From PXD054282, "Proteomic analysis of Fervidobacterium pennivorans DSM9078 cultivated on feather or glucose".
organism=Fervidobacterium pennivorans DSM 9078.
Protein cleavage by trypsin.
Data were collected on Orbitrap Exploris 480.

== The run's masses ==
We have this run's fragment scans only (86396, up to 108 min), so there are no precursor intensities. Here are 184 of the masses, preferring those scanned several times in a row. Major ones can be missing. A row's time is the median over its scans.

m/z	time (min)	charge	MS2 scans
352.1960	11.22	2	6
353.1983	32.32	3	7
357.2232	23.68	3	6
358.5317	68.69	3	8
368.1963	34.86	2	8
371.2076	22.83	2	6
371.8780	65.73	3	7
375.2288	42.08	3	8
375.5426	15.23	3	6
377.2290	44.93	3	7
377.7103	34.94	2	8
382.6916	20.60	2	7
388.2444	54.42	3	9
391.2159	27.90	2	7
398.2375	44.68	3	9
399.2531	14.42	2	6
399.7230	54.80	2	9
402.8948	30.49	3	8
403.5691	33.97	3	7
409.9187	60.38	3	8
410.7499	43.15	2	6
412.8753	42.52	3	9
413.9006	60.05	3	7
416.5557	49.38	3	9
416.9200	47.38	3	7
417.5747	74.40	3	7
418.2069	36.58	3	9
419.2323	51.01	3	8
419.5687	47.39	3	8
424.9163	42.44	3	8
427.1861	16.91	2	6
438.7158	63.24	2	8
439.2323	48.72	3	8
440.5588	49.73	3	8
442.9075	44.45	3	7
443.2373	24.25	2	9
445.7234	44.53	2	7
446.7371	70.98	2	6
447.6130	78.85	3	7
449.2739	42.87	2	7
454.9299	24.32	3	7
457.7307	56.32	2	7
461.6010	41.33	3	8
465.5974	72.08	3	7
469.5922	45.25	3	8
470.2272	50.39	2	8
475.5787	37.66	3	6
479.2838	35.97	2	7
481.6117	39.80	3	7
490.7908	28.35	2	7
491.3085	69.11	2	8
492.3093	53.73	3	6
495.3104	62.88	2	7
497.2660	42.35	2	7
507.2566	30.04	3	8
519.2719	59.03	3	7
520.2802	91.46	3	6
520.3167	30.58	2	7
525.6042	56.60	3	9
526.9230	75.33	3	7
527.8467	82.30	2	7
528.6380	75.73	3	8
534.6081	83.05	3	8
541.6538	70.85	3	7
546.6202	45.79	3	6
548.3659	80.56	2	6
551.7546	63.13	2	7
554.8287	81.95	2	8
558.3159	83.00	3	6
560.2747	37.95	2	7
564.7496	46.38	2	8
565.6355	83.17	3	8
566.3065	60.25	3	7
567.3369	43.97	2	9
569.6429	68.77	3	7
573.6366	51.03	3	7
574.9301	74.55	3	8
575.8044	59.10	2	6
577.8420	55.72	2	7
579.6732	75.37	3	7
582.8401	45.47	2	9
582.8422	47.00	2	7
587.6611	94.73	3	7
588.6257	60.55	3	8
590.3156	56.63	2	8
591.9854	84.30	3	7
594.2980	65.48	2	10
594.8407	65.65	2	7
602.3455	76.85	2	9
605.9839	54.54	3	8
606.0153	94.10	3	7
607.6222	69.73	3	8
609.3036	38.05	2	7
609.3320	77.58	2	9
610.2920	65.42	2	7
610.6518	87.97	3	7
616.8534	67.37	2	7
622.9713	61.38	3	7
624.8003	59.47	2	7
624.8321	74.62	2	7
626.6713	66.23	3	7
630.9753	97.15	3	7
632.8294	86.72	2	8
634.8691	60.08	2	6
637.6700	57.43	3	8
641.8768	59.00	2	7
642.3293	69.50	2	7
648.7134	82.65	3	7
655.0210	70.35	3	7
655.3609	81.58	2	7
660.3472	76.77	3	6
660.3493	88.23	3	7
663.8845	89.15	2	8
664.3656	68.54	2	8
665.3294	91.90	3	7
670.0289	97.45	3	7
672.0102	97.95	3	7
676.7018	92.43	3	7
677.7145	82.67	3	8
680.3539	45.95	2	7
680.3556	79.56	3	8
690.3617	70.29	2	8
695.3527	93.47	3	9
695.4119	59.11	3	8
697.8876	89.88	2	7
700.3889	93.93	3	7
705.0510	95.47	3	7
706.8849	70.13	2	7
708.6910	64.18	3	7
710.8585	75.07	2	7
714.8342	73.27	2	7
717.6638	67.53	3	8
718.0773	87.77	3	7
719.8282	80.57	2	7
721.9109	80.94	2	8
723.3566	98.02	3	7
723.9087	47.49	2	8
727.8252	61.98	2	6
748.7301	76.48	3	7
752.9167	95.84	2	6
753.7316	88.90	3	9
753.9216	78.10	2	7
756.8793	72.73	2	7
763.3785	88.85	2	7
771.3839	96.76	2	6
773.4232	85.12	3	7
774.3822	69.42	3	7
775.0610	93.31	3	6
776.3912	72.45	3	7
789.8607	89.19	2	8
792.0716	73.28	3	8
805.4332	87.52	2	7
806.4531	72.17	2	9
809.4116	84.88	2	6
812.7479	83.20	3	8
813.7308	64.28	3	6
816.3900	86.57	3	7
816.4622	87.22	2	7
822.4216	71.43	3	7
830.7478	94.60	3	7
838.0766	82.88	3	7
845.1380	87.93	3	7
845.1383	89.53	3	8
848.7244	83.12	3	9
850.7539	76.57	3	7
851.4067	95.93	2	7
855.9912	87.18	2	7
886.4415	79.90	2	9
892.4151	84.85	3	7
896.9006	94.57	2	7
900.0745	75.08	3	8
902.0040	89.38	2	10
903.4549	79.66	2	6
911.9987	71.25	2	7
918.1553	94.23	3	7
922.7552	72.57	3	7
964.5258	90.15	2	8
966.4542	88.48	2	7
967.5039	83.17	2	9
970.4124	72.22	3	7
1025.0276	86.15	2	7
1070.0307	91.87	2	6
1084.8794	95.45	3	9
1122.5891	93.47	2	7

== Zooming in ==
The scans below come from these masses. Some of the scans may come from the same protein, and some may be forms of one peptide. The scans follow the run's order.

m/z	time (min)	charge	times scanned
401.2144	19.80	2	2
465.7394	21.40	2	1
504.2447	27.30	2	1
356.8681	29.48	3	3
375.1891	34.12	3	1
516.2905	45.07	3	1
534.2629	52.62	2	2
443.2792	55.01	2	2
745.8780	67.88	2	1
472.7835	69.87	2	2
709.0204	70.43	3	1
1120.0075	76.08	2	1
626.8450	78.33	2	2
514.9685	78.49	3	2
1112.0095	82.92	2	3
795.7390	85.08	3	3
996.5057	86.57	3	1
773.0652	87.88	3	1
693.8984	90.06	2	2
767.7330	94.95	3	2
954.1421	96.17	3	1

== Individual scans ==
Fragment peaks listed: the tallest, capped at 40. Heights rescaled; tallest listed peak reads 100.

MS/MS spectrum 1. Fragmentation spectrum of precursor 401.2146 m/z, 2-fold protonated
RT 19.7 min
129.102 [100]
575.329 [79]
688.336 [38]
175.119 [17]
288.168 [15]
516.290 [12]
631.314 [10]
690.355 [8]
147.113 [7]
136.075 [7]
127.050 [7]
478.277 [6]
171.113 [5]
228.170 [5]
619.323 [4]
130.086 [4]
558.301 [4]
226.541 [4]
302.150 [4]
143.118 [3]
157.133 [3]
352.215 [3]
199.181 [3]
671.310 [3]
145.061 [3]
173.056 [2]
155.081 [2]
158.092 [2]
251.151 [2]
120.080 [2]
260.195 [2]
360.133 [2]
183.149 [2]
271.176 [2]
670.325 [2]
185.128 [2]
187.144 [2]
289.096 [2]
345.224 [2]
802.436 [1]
Fragment matches: 175.119 y1 | 345.224 y3 | 516.290 y5 | 631.314 y6 | 688.336 y7 | 171.113 b2 | 158.092 y1-NH3 | 271.176 y2-NH3 | 670.325 y7-H2O | 671.310 y7-NH3 | 143.118 a2
Ranking:
1) IGDGNGLR - 95%

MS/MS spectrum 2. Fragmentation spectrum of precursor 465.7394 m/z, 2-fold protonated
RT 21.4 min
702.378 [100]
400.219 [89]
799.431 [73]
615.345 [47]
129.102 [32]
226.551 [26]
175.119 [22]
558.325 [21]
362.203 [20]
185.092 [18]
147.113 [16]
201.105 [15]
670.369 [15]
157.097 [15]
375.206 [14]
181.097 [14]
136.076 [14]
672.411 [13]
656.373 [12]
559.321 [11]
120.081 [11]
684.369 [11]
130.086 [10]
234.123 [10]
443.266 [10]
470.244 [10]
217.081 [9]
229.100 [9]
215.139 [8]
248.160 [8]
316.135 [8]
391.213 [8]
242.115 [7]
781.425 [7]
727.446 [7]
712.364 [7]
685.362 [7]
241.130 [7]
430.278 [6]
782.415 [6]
Fragment matches: 147.113 y1 | 248.160 y2 | 362.203 y3 | 558.325 y5 | 615.345 y6 | 702.378 y7 | 799.431 y8 | 400.219 y8++ | 229.100 b2 | 316.135 b3 | 129.102 y1-H2O | 130.086 y1-NH3 | 443.266 y4-H2O | 684.369 y7-H2O | 781.425 y8-H2O | 391.213 y8-H2O++ | 201.105 a2 | 157.097 internal-PS-CO | 185.092 internal-PS | 242.115 internal-PSG
Ranking:
1) MPSGPVNTK - 99%

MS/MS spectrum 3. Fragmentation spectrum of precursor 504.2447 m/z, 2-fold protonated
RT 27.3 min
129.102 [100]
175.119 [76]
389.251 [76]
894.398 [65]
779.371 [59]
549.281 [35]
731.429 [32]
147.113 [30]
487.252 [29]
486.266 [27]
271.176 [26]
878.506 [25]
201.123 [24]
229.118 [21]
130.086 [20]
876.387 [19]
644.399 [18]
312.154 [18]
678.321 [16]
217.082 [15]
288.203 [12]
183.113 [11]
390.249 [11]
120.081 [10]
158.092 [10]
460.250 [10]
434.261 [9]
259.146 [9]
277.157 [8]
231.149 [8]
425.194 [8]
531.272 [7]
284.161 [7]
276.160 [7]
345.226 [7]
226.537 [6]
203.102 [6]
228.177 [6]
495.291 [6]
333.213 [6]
Fragment matches: 175.119 y1 | 288.203 y2 | 549.281 y4 | 678.321 y5 | 779.371 y6 | 894.398 y7 | 229.118 b2 | 158.092 y1-NH3 | 271.176 y2-NH3 | 531.272 y4-H2O | 876.387 y7-H2O | 312.154 b3-H2O | 201.123 a2 | 217.082 internal-DT
Ranking:
1) IDTETC(cam)LR - 99%
Probable co-eluting peptide: KFSPITSVK (2+), giving 147.113 y1 | 333.213 y3 | 434.261 y4 | 644.399 y6 | 731.429 y7

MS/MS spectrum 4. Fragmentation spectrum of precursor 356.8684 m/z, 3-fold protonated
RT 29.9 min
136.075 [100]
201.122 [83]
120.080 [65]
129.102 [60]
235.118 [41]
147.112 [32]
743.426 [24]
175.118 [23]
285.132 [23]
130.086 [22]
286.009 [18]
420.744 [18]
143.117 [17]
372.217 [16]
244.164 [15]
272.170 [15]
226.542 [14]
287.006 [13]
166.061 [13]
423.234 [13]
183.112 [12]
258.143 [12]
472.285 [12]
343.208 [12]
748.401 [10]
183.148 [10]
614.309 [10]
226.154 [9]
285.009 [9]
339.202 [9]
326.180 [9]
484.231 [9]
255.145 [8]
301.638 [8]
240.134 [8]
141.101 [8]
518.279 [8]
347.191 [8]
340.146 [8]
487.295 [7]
Fragment matches: 147.112 y1 | 518.279 y4 | 743.426 y6 | 372.217 y6++ | 420.744 y7++ | 129.102 y1-H2O | 130.086 y1-NH3 | 258.143 y2-H2O | 201.122 a2
Ranking:
1) DLPPKLEEK - 99%

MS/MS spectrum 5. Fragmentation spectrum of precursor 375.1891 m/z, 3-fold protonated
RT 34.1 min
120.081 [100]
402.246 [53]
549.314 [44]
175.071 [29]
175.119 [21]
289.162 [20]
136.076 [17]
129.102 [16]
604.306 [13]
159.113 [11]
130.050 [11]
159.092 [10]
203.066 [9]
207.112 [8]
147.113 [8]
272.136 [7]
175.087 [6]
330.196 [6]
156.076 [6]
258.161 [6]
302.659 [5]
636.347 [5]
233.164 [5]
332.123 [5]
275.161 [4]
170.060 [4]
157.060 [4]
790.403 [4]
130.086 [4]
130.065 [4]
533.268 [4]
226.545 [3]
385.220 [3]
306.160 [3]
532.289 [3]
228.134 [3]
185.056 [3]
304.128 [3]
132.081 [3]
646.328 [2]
Fragment matches: 147.113 y1 | 533.268 y4 | 604.306 y5 | 302.659 y5++ | 790.403 y7 | 129.102 y1-H2O | 130.086 y1-NH3 | 306.160 a2 | 120.081 imm F | 159.092 imm W
Ranking:
1) FWSVADRDK - 65%

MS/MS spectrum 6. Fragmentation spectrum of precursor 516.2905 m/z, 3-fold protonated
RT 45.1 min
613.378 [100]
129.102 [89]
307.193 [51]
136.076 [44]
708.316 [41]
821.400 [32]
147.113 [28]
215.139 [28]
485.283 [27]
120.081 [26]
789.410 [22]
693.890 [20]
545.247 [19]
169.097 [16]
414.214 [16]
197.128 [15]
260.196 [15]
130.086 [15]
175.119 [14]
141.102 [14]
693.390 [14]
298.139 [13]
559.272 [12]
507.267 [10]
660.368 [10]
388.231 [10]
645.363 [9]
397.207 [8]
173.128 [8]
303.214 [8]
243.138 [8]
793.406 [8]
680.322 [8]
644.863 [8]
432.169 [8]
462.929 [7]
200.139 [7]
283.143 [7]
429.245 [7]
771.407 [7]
Fragment matches: 147.113 y1 | 303.214 y2 | 613.378 y6 | 307.193 y6++ | 414.214 b3 | 708.316 b5 | 821.400 b6 | 129.102 y1-H2O | 130.086 y1-NH3 | 507.267 b8-H2O++ | 680.322 a5 | 793.406 a6 | 432.169 internal-YHM | 136.076 imm Y
Ranking:
1) IYHMYIIPGGVRK - 98%

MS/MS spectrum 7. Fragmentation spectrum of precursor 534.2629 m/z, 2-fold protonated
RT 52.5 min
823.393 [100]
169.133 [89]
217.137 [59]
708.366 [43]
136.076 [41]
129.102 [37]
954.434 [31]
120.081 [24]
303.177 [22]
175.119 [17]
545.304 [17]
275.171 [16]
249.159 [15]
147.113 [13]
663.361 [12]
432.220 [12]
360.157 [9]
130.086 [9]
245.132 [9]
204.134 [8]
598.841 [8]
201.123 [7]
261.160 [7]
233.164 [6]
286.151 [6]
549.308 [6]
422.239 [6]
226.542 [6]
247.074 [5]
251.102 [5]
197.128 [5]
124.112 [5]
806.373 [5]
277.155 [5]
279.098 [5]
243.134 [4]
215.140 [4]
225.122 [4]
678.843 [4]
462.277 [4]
Fragment matches: 175.119 y1 | 303.177 y2 | 432.220 y3 | 545.304 y4 | 708.366 y5 | 823.393 y6 | 954.434 y7 | 245.132 b2 | 360.157 b3 | 286.151 y2-NH3 | 806.373 y6-NH3 | 217.137 a2 | 215.140 internal-LE-CO | 225.122 internal-LE-H2O | 243.134 internal-LE | 247.074 internal-MD | 249.159 internal-YL-CO | 251.102 internal-DY-CO | 277.155 internal-YL | 279.098 internal-DY | 136.076 imm Y
Ranking:
1) LMDYLEQR - 99%

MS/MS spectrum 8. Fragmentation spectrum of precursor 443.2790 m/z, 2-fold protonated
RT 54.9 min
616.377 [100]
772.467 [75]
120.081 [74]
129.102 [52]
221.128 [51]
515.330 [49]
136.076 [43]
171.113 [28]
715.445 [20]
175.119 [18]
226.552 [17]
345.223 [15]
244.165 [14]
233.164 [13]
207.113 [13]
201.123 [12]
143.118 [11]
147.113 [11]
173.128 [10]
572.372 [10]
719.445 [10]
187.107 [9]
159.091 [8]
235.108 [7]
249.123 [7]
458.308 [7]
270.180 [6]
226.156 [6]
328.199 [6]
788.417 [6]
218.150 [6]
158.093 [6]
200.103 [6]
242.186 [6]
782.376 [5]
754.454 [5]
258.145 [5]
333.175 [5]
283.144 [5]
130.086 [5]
Fragment matches: 175.119 y1 | 345.223 y3 | 458.308 y4 | 515.330 y5 | 616.377 y6 | 715.445 y7 | 772.467 y8 | 171.113 b2 | 270.180 b3 | 158.093 y1-NH3 | 328.199 y3-NH3 | 754.454 y8-H2O | 143.118 a2 | 242.186 a3 | 173.128 internal-VT-CO | 201.123 internal-VT | 258.145 internal-GVT
Ranking:
1) LGVTGIGLR - 99%

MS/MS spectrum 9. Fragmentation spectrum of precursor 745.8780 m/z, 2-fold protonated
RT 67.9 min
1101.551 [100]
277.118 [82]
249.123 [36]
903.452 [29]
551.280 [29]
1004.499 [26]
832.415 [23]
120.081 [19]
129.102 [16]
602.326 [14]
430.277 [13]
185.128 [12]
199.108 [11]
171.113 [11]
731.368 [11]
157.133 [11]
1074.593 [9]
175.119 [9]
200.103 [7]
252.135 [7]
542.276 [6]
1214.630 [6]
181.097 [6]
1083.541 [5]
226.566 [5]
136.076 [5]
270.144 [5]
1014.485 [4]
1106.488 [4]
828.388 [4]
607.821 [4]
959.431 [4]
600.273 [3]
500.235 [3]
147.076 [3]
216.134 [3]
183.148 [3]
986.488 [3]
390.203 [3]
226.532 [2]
Fragment matches: 175.119 y1 | 430.277 y4 | 602.326 y6 | 731.368 y7 | 832.415 y8 | 903.452 y9 | 1004.499 y10 | 1101.551 y11 | 551.280 y11++ | 1214.630 y12 | 607.821 y12++ | 277.118 b2 | 390.203 b3 | 986.488 y10-H2O | 1083.541 y11-H2O | 542.276 y11-H2O++ | 249.123 a2 | 157.133 internal-AL-CO | 171.113 internal-PT-CO | 181.097 internal-PT-H2O | 185.128 internal-AL | 199.108 internal-PT | 252.135 internal-PTA-H2O | 270.144 internal-PTA | 500.235 internal-PTATE | 120.081 imm F
Ranking:
1) FEIPTATEGDALAR - 99%

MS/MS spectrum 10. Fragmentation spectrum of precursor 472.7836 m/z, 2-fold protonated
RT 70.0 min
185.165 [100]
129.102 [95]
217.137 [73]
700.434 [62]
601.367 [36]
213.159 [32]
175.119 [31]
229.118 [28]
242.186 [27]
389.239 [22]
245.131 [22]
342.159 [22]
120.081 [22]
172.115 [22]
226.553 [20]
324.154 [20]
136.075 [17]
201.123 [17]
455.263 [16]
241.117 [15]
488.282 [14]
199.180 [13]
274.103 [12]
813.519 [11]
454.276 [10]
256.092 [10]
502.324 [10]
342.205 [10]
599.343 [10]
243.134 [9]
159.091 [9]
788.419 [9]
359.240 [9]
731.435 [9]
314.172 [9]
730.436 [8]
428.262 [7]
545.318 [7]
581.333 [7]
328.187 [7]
Fragment matches: 175.119 y1 | 359.240 y3 | 488.282 y4 | 601.367 y5 | 700.434 y6 | 813.519 y7 | 245.131 b2 | 342.205 y6-NH3++ | 217.137 a2 | 314.172 internal-ELA
Ranking:
1) MIVLELAR - 99%

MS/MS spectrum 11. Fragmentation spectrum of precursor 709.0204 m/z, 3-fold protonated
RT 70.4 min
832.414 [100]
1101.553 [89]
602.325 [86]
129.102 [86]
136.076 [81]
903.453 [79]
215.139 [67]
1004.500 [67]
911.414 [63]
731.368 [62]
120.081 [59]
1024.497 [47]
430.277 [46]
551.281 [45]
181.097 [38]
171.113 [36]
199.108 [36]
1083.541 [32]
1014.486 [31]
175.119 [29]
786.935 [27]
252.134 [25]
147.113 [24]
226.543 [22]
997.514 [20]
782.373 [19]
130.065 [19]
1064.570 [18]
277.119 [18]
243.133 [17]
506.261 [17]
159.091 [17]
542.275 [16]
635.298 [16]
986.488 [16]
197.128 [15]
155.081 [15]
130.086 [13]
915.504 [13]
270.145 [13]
Compared with scan 9, this peptide measures about 634.30 Da heavier. Recurring here: that scan's y4, y6, y7, y8, y9, y10, y11 and y11++. Moved by the same mass: that scan's b2 to 911.414 (b7 here), b3 to 1024.497 (b8 here).
Fragment matches: 175.119 y1 | 430.277 y4 | 602.325 y6 | 731.368 y7 | 832.414 y8 | 903.453 y9 | 1004.500 y10 | 1101.553 y11 | 551.281 y11++ | 506.261 b4 | 635.298 b5 | 782.373 b6 | 911.414 b7 | 1024.497 b8 | 986.488 y10-H2O | 1083.541 y11-H2O | 542.275 y11-H2O++ | 171.113 internal-PT-CO | 181.097 internal-PT-H2O | 199.108 internal-PT | 215.139 internal-EI-CO | 243.133 internal-EI | 252.134 internal-PTA-H2O | 270.145 internal-PTA | 277.119 internal-EF | 120.081 imm F | 136.076 imm Y
Ranking:
1) YDKVEFEIPTATEGDALAR - 99%

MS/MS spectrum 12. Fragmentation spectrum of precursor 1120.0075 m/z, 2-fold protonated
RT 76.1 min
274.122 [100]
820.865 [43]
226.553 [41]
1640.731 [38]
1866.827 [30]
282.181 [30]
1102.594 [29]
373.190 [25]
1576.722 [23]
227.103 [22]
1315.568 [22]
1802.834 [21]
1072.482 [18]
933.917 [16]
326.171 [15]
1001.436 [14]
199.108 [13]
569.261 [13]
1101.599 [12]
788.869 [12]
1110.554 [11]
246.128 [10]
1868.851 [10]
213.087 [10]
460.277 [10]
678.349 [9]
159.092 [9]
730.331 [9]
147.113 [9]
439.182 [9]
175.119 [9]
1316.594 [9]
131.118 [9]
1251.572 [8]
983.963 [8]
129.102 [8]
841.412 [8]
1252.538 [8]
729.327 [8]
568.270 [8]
Fragment matches: 147.113 y1 | 460.277 y4 | 678.349 y6 | 841.412 y7 | 1001.436 y8 | 1072.482 y9 | 1315.568 y11 | 1640.731 y14 | 820.865 y14++ | 1866.827 y16 | 933.917 y16++ | 274.122 b2 | 373.190 b3 | 129.102 y1-H2O | 1251.572 y11-CH4SO | 1576.722 y14-CH4SO | 788.869 y14-CH4SO++ | 1802.834 y16-CH4SO | 246.128 a2 | 199.108 internal-PE-CO | 213.087 internal-PD | 227.103 internal-PE | 326.171 internal-VPE | 439.182 internal-PEPD
Ranking:
1) IC(cam)VPEPDINEAC(cam)YAM(ox)AIEK - 99%

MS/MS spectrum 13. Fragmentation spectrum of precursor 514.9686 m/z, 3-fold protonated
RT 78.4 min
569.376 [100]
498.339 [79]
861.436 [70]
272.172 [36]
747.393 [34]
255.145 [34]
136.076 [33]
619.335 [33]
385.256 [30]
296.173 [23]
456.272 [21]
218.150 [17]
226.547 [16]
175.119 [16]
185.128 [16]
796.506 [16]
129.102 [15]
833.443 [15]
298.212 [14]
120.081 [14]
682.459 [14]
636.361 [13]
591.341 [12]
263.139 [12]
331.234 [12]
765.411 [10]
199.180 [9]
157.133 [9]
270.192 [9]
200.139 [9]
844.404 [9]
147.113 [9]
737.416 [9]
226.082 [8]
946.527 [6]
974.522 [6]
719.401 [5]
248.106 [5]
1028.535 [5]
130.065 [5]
Fragment matches: 175.119 y1 | 272.172 y2 | 385.256 y3 | 498.339 y4 | 569.376 y5 | 682.459 y6 | 796.506 y7 | 270.192 b2 | 456.272 b3 | 619.335 b4 | 747.393 b5 | 861.436 b6 | 974.522 b7 | 636.361 b10++ | 255.145 y2-NH3 | 844.404 b6-NH3 | 1028.535 b8-NH3 | 591.341 a4 | 719.401 a5 | 833.443 a6 | 946.527 a7 | 157.133 internal-LA-CO | 185.128 internal-LA | 298.212 internal-LAL | 136.076 imm Y
Ranking:
1) RLWYQNLALIPR - 50%
2) RLWYQNIALIPR - 50%

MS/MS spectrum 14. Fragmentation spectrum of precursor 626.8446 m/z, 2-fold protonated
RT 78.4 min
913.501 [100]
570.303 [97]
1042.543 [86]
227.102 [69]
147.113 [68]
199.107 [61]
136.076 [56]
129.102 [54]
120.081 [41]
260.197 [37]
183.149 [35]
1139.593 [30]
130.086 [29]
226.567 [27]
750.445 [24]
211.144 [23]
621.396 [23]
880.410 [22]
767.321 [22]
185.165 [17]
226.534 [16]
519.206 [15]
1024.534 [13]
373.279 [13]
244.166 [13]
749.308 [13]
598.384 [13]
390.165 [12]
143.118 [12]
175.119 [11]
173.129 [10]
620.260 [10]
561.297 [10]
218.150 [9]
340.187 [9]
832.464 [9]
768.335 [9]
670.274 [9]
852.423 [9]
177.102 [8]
Fragment matches: 147.113 y1 | 260.197 y2 | 373.279 y3 | 621.396 y5 | 750.445 y6 | 913.501 y7 | 1042.543 y8 | 1139.593 y9 | 570.303 y9++ | 211.144 b2 | 340.187 b3 | 880.410 b7 | 129.102 y1-H2O | 130.086 y1-NH3 | 1024.534 y8-H2O | 561.297 y9-H2O++ | 183.149 a2 | 199.107 internal-PE-CO | 227.102 internal-PE | 390.165 internal-PEY | 519.206 internal-PEYE | 620.260 internal-PEYET | 767.321 internal-PEYETF | 120.081 imm F | 136.076 imm Y
Ranking:
1) LPEYETFILK - 99%

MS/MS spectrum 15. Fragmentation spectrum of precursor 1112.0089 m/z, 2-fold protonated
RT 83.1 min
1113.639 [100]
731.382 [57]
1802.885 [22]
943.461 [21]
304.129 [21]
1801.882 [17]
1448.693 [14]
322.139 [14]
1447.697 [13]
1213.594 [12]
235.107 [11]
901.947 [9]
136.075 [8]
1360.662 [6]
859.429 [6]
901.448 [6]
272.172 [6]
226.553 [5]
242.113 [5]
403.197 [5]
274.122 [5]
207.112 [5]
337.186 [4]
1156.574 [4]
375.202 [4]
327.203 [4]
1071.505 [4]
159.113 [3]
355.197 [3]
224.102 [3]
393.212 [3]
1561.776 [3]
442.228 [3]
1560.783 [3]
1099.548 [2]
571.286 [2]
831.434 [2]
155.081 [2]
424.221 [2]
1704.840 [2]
Fragment matches: 274.122 b2 | 136.075 imm Y
Ranking:
1) IC(cam)VPEPDINEAC(cam)YAMAIEK - 60%
Probable co-eluting peptide: YASVPGSISFGGGVPDPNTFPR (2+), giving 235.107 b2 | 272.172 y2 | 322.139 b3 | 731.382 y6 | 943.461 y8 | 1099.548 y10 | 1156.574 y11 | 1213.594 y12 | 1360.662 y13 | 1447.697 y14 | 1560.783 y15 | 1704.840 y17 | 1801.882 y18

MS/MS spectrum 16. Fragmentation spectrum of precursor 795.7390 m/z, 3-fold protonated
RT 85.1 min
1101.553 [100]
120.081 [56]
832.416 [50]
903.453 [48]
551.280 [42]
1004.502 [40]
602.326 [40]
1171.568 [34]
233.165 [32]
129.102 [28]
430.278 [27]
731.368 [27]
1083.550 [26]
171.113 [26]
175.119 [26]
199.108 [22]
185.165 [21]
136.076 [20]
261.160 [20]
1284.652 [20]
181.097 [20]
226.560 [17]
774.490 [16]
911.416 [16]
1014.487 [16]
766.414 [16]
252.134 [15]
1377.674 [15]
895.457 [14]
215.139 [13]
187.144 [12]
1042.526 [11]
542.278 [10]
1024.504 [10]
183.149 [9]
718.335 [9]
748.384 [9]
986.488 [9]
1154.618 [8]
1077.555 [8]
Relative to scan 11, the neutral mass is about 260.16 Da heavier. Shared peaks include that scan's y4, y6, y7, y8, y9, y10, y11 and y11++. Shifted by that mass: scan 11's b4 to 766.414 (b6 here), b5 to 895.457 (b7 here), b6 to 1042.526 (b8 here), b7 to 1171.568 (b9 here), b8 to 1284.652 (b10 here).
Fragment matches: 175.119 y1 | 430.278 y4 | 602.326 y6 | 731.368 y7 | 832.416 y8 | 903.453 y9 | 1004.502 y10 | 1101.553 y11 | 551.280 y11++ | 261.160 b2 | 766.414 b6 | 895.457 b7 | 1042.526 b8 | 1171.568 b9 | 1284.652 b10 | 986.488 y10-H2O | 1083.550 y11-H2O | 542.278 y11-H2O++ | 233.165 a2 | 171.113 internal-PT-CO | 181.097 internal-PT-H2O | 199.108 internal-PT | 120.081 imm F | 136.076 imm Y
Ranking:
1) LFYDKVEFEIPTATEGDALAR - 99%

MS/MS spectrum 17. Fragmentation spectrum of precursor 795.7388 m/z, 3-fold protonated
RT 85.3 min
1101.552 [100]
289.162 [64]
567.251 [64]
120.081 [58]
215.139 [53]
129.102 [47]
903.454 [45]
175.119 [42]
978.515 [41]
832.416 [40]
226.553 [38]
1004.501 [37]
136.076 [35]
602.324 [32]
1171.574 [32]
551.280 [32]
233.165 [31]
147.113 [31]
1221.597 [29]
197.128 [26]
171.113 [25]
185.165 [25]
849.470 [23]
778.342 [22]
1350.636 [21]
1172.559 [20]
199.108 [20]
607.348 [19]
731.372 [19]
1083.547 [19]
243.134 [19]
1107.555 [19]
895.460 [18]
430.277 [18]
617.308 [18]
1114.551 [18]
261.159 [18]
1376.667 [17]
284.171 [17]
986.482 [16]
The same precursor as scan 16 and at about the same time. The peaks in common include that scan's y4, y6, y7, y8, y9, y10, y11 and y11++.
Fragment matches: 175.119 y1 | 430.277 y4 | 602.324 y6 | 731.372 y7 | 832.416 y8 | 903.454 y9 | 1004.501 y10 | 1101.552 y11 | 551.280 y11++ | 261.159 b2 | 895.460 b7 | 1171.574 b9 | 986.482 y10-H2O | 1083.547 y11-H2O | 233.165 a2 | 171.113 internal-PT-CO | 199.108 internal-PT | 215.139 internal-EI-CO | 243.134 internal-EI | 120.081 imm F | 136.076 imm Y
Ranking:
1) LFYDKVEFEIPTATEGDALAR - 99%

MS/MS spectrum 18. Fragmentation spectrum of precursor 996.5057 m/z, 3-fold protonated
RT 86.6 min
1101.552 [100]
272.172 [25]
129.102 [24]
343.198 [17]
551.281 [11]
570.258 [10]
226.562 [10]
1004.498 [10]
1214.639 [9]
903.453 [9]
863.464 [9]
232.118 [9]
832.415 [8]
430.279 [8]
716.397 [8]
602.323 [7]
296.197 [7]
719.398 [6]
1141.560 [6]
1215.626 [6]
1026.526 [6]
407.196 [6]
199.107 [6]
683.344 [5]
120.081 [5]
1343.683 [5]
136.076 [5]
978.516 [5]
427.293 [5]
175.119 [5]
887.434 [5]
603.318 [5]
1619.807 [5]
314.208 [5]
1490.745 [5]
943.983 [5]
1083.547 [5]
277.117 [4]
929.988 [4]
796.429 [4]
Against scan 16, the neutral mass is about 602.30 Da heavier. Shared peaks include scan 16's y1, y4, y6, y8, y9, y10, y11 and y11++. Shifted by that mass: that scan's b2 to 863.464 (b7 here).
Fragment matches: 175.119 y1 | 430.279 y4 | 602.323 y6 | 832.415 y8 | 903.453 y9 | 1004.498 y10 | 1101.552 y11 | 551.281 y11++ | 1214.639 y12 | 1343.683 y13 | 1490.745 y14 | 1619.807 y15 | 343.198 b3 | 603.318 b5 | 716.397 b6 | 863.464 b7 | 1026.526 b8 | 1141.560 b9 | 887.434 b14++ | 943.983 b15++ | 1083.547 y11-H2O | 199.107 internal-PT | 277.117 internal-EF | 407.196 internal-YDK | 120.081 imm F | 136.076 imm Y
Ranking:
1) KVDPYLFYDKVEFEIPTATEGDALAR - 99%

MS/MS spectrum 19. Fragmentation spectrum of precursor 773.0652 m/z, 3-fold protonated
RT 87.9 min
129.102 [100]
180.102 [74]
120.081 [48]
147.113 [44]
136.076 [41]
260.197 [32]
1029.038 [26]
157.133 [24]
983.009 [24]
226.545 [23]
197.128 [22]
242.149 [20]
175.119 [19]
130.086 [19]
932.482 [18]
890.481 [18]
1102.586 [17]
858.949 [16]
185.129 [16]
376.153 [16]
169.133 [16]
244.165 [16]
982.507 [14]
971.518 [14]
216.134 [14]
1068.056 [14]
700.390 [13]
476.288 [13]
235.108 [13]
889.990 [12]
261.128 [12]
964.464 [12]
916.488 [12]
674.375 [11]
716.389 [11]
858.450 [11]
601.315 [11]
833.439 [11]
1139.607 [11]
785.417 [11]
Compared with scan 14, this peptide measures about 1064.50 Da heavier. Recurring here: scan 14's y1, y2 and y9.
Fragment matches: 147.113 y1 | 260.197 y2 | 1139.607 y9 | 833.439 y13++ | 889.990 y14++ | 971.518 y15++ | 1029.038 y16++ | 261.128 b2 | 376.153 b3 | 129.102 y1-H2O | 130.086 y1-NH3 | 197.128 b2-CH4SO | 120.081 imm F | 136.076 imm Y
Ranking:
1) LM(ox)DYLEQRLPEYETFILK - 90%

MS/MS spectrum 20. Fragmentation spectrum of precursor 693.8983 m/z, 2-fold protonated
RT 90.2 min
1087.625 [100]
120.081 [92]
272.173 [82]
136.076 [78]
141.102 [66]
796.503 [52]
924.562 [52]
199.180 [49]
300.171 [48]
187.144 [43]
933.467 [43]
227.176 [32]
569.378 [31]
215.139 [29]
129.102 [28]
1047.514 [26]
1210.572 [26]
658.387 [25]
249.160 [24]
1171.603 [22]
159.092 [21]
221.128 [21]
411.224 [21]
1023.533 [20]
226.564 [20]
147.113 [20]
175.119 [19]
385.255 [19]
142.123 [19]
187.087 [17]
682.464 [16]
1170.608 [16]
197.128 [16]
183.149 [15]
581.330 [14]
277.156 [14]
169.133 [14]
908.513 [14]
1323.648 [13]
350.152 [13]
Fragment matches: 175.119 y1 | 272.173 y2 | 385.255 y3 | 569.378 y5 | 682.464 y6 | 796.503 y7 | 924.562 y8 | 1087.625 y9 | 300.171 b2 | 199.180 internal-LI-CO | 227.176 internal-LI | 350.152 internal-WY | 136.076 imm Y | 159.092 imm W
Ranking:
1) LWYQNLALIPR - 50%
2) LWYQNIALIPR - 50%

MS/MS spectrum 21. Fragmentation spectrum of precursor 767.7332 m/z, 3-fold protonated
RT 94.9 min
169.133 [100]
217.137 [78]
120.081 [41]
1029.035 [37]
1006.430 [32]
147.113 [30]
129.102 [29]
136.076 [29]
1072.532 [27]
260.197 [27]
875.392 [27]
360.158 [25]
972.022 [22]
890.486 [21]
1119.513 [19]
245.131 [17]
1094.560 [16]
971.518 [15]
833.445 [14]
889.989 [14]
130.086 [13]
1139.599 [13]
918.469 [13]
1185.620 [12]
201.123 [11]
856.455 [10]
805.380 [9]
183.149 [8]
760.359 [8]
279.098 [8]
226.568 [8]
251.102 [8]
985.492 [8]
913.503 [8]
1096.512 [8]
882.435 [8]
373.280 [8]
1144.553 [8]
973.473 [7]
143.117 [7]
Against scan 19, this peptide measures about 16.00 Da lighter. The peaks in common include scan 19's y1, y2, y9, y13++, y14++, y15++ and y16++. Shifted by that mass: scan 19's b2 to 245.131, b3 to 360.158.
Fragment matches: 147.113 y1 | 260.197 y2 | 373.280 y3 | 913.503 y7 | 1139.599 y9 | 833.445 y13++ | 889.989 y14++ | 971.518 y15++ | 1029.035 y16++ | 1094.560 y17++ | 245.131 b2 | 360.158 b3 | 129.102 y1-H2O | 130.086 y1-NH3 | 875.392 b7-H2O | 217.137 a2 | 251.102 internal-DY-CO | 279.098 internal-DY | 120.081 imm F | 136.076 imm Y | 890.486 y14++ 13C | 972.022 y15++ 13C
Ranking:
1) LMDYLEQRLPEYETFILK - 99%
Probable co-eluting peptide: MRESELEMLLSEYSSIMKK (3+), giving 856.455 y7 | 1006.430 b8 | 1072.532 y9 | 1119.513 b9 | 1185.620 y10

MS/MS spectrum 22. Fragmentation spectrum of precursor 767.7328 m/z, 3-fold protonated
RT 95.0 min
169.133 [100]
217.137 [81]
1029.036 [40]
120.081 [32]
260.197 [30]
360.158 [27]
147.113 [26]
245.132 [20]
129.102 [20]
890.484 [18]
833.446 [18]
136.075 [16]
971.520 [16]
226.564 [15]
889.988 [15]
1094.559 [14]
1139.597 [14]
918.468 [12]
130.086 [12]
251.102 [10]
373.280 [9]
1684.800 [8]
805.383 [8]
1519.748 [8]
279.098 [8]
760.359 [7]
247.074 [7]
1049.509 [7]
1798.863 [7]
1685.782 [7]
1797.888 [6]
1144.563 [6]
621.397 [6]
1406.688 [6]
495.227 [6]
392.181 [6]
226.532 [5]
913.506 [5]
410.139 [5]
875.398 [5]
The same precursor as scan 21 and at about the same time. The peaks in common include that scan's y3, y7, y9, y13++, y14++, y15++, y16++ and y17++.
Fragment matches: 147.113 y1 | 260.197 y2 | 373.280 y3 | 621.397 y5 | 913.506 y7 | 1139.597 y9 | 833.446 y13++ | 889.988 y14++ | 971.520 y15++ | 1029.036 y16++ | 1094.559 y17++ | 245.132 b2 | 360.158 b3 | 1049.509 b8 | 129.102 y1-H2O | 130.086 y1-NH3 | 875.398 b7-H2O | 217.137 a2 | 247.074 internal-MD | 251.102 internal-DY-CO | 279.098 internal-DY | 392.181 internal-DYL | 410.139 internal-MDY | 120.081 imm F | 136.075 imm Y | 890.484 y14++ 13C
Ranking:
1) LMDYLEQRLPEYETFILK - 99%

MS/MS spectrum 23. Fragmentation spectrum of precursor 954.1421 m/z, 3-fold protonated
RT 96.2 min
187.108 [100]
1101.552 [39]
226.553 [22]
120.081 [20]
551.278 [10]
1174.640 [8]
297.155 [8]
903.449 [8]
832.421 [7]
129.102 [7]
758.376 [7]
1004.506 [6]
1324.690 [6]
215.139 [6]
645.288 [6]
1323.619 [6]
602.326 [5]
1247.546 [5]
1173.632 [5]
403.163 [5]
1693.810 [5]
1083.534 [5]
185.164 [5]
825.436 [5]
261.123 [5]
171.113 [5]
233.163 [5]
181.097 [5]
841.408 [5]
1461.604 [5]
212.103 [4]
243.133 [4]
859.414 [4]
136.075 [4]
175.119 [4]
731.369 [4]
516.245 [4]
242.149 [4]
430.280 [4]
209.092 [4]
Fragment matches: 175.119 y1 | 430.280 y4 | 602.326 y6 | 731.369 y7 | 832.421 y8 | 903.449 y9 | 1004.506 y10 | 1101.552 y11 | 551.278 y11++ | 1083.534 y11-H2O | 187.108 a2 | 215.139 internal-EI-CO | 243.133 internal-EI | 261.123 internal-PY | 120.081 imm F | 136.075 imm Y
Ranking:
1) VDPYLFYDKVEFEIPTATEGDALAR selected as M+1 - 90%

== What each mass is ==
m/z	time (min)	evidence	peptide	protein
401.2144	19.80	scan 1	IGDGNGLR	NADH:ubiquinone oxidoreductase 49 kD subunit 7 (H9UEW5)
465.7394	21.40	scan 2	MPSGPVNTK	NADH:ubiquinone oxidoreductase 49 kD subunit 7 (H9UEW5)
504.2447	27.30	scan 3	IDTETC(cam)LR	NADH:ubiquinone oxidoreductase 49 kD subunit 7 (H9UEW5)
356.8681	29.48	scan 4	DLPPKLEEK	NADH:ubiquinone oxidoreductase 49 kD subunit 7 (H9UEW5)
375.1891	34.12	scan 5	FWSVADRDK (uncertain)	NADH:ubiquinone oxidoreductase 49 kD subunit 7 (H9UEW5), if the peptide is right
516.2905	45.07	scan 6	IYHMYIIPGGVRK	NADH:ubiquinone oxidoreductase 49 kD subunit 7 (H9UEW5)
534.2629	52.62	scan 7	LMDYLEQR	NADH:ubiquinone oxidoreductase 49 kD subunit 7 (H9UEW5)
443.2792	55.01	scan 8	LGVTGIGLR	NADH:ubiquinone oxidoreductase 49 kD subunit 7 (H9UEW5)
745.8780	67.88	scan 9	FEIPTATEGDALAR	NADH:ubiquinone oxidoreductase 49 kD subunit 7 (H9UEW5)
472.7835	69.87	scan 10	MIVLELAR	NADH:ubiquinone oxidoreductase 49 kD subunit 7 (H9UEW5)
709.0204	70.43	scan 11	YDKVEFEIPTATEGDALAR	NADH:ubiquinone oxidoreductase 49 kD subunit 7 (H9UEW5)
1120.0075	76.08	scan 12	IC(cam)VPEPDINEAC(cam)YAM(ox)AIEK	NADH:ubiquinone oxidoreductase 49 kD subunit 7 (H9UEW5)
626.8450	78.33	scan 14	LPEYETFILK	NADH:ubiquinone oxidoreductase 49 kD subunit 7 (H9UEW5)
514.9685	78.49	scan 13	RLWYQNLALIPR (I or L uncertain)	NADH:ubiquinone oxidoreductase 49 kD subunit 7 (H9UEW5)
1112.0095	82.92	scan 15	IC(cam)VPEPDINEAC(cam)YAMAIEK (uncertain)	NADH:ubiquinone oxidoreductase 49 kD subunit 7 (H9UEW5), if the peptide is right
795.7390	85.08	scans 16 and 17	LFYDKVEFEIPTATEGDALAR	NADH:ubiquinone oxidoreductase 49 kD subunit 7 (H9UEW5)
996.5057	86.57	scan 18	KVDPYLFYDKVEFEIPTATEGDALAR	NADH:ubiquinone oxidoreductase 49 kD subunit 7 (H9UEW5)
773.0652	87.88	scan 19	LM(ox)DYLEQRLPEYETFILK	NADH:ubiquinone oxidoreductase 49 kD subunit 7 (H9UEW5)
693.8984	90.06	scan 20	LWYQNLALIPR (I or L uncertain)	NADH:ubiquinone oxidoreductase 49 kD subunit 7 (H9UEW5)
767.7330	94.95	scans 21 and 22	LMDYLEQRLPEYETFILK	NADH:ubiquinone oxidoreductase 49 kD subunit 7 (H9UEW5)
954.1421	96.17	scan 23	VDPYLFYDKVEFEIPTATEGDALAR selected as M+1	NADH:ubiquinone oxidoreductase 49 kD subunit 7 (H9UEW5)

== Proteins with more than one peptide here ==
- Scans 1, 2, 3, 4, 6, 7, 8, 9, 10, 11, 12, 13, 14, 16, 17, 18, 19, 20, 21, 22 and 23: 18 peptides of NADH:ubiquinone oxidoreductase 49 kD subunit 7 (Ferpe_2011, H9UEW5). These scans cover residues 51-81, 96-103, 146-167, 171-188, 202-218, 228-253 and 275-291 of its 367 residues. Scans 5 and 15 may belong here too.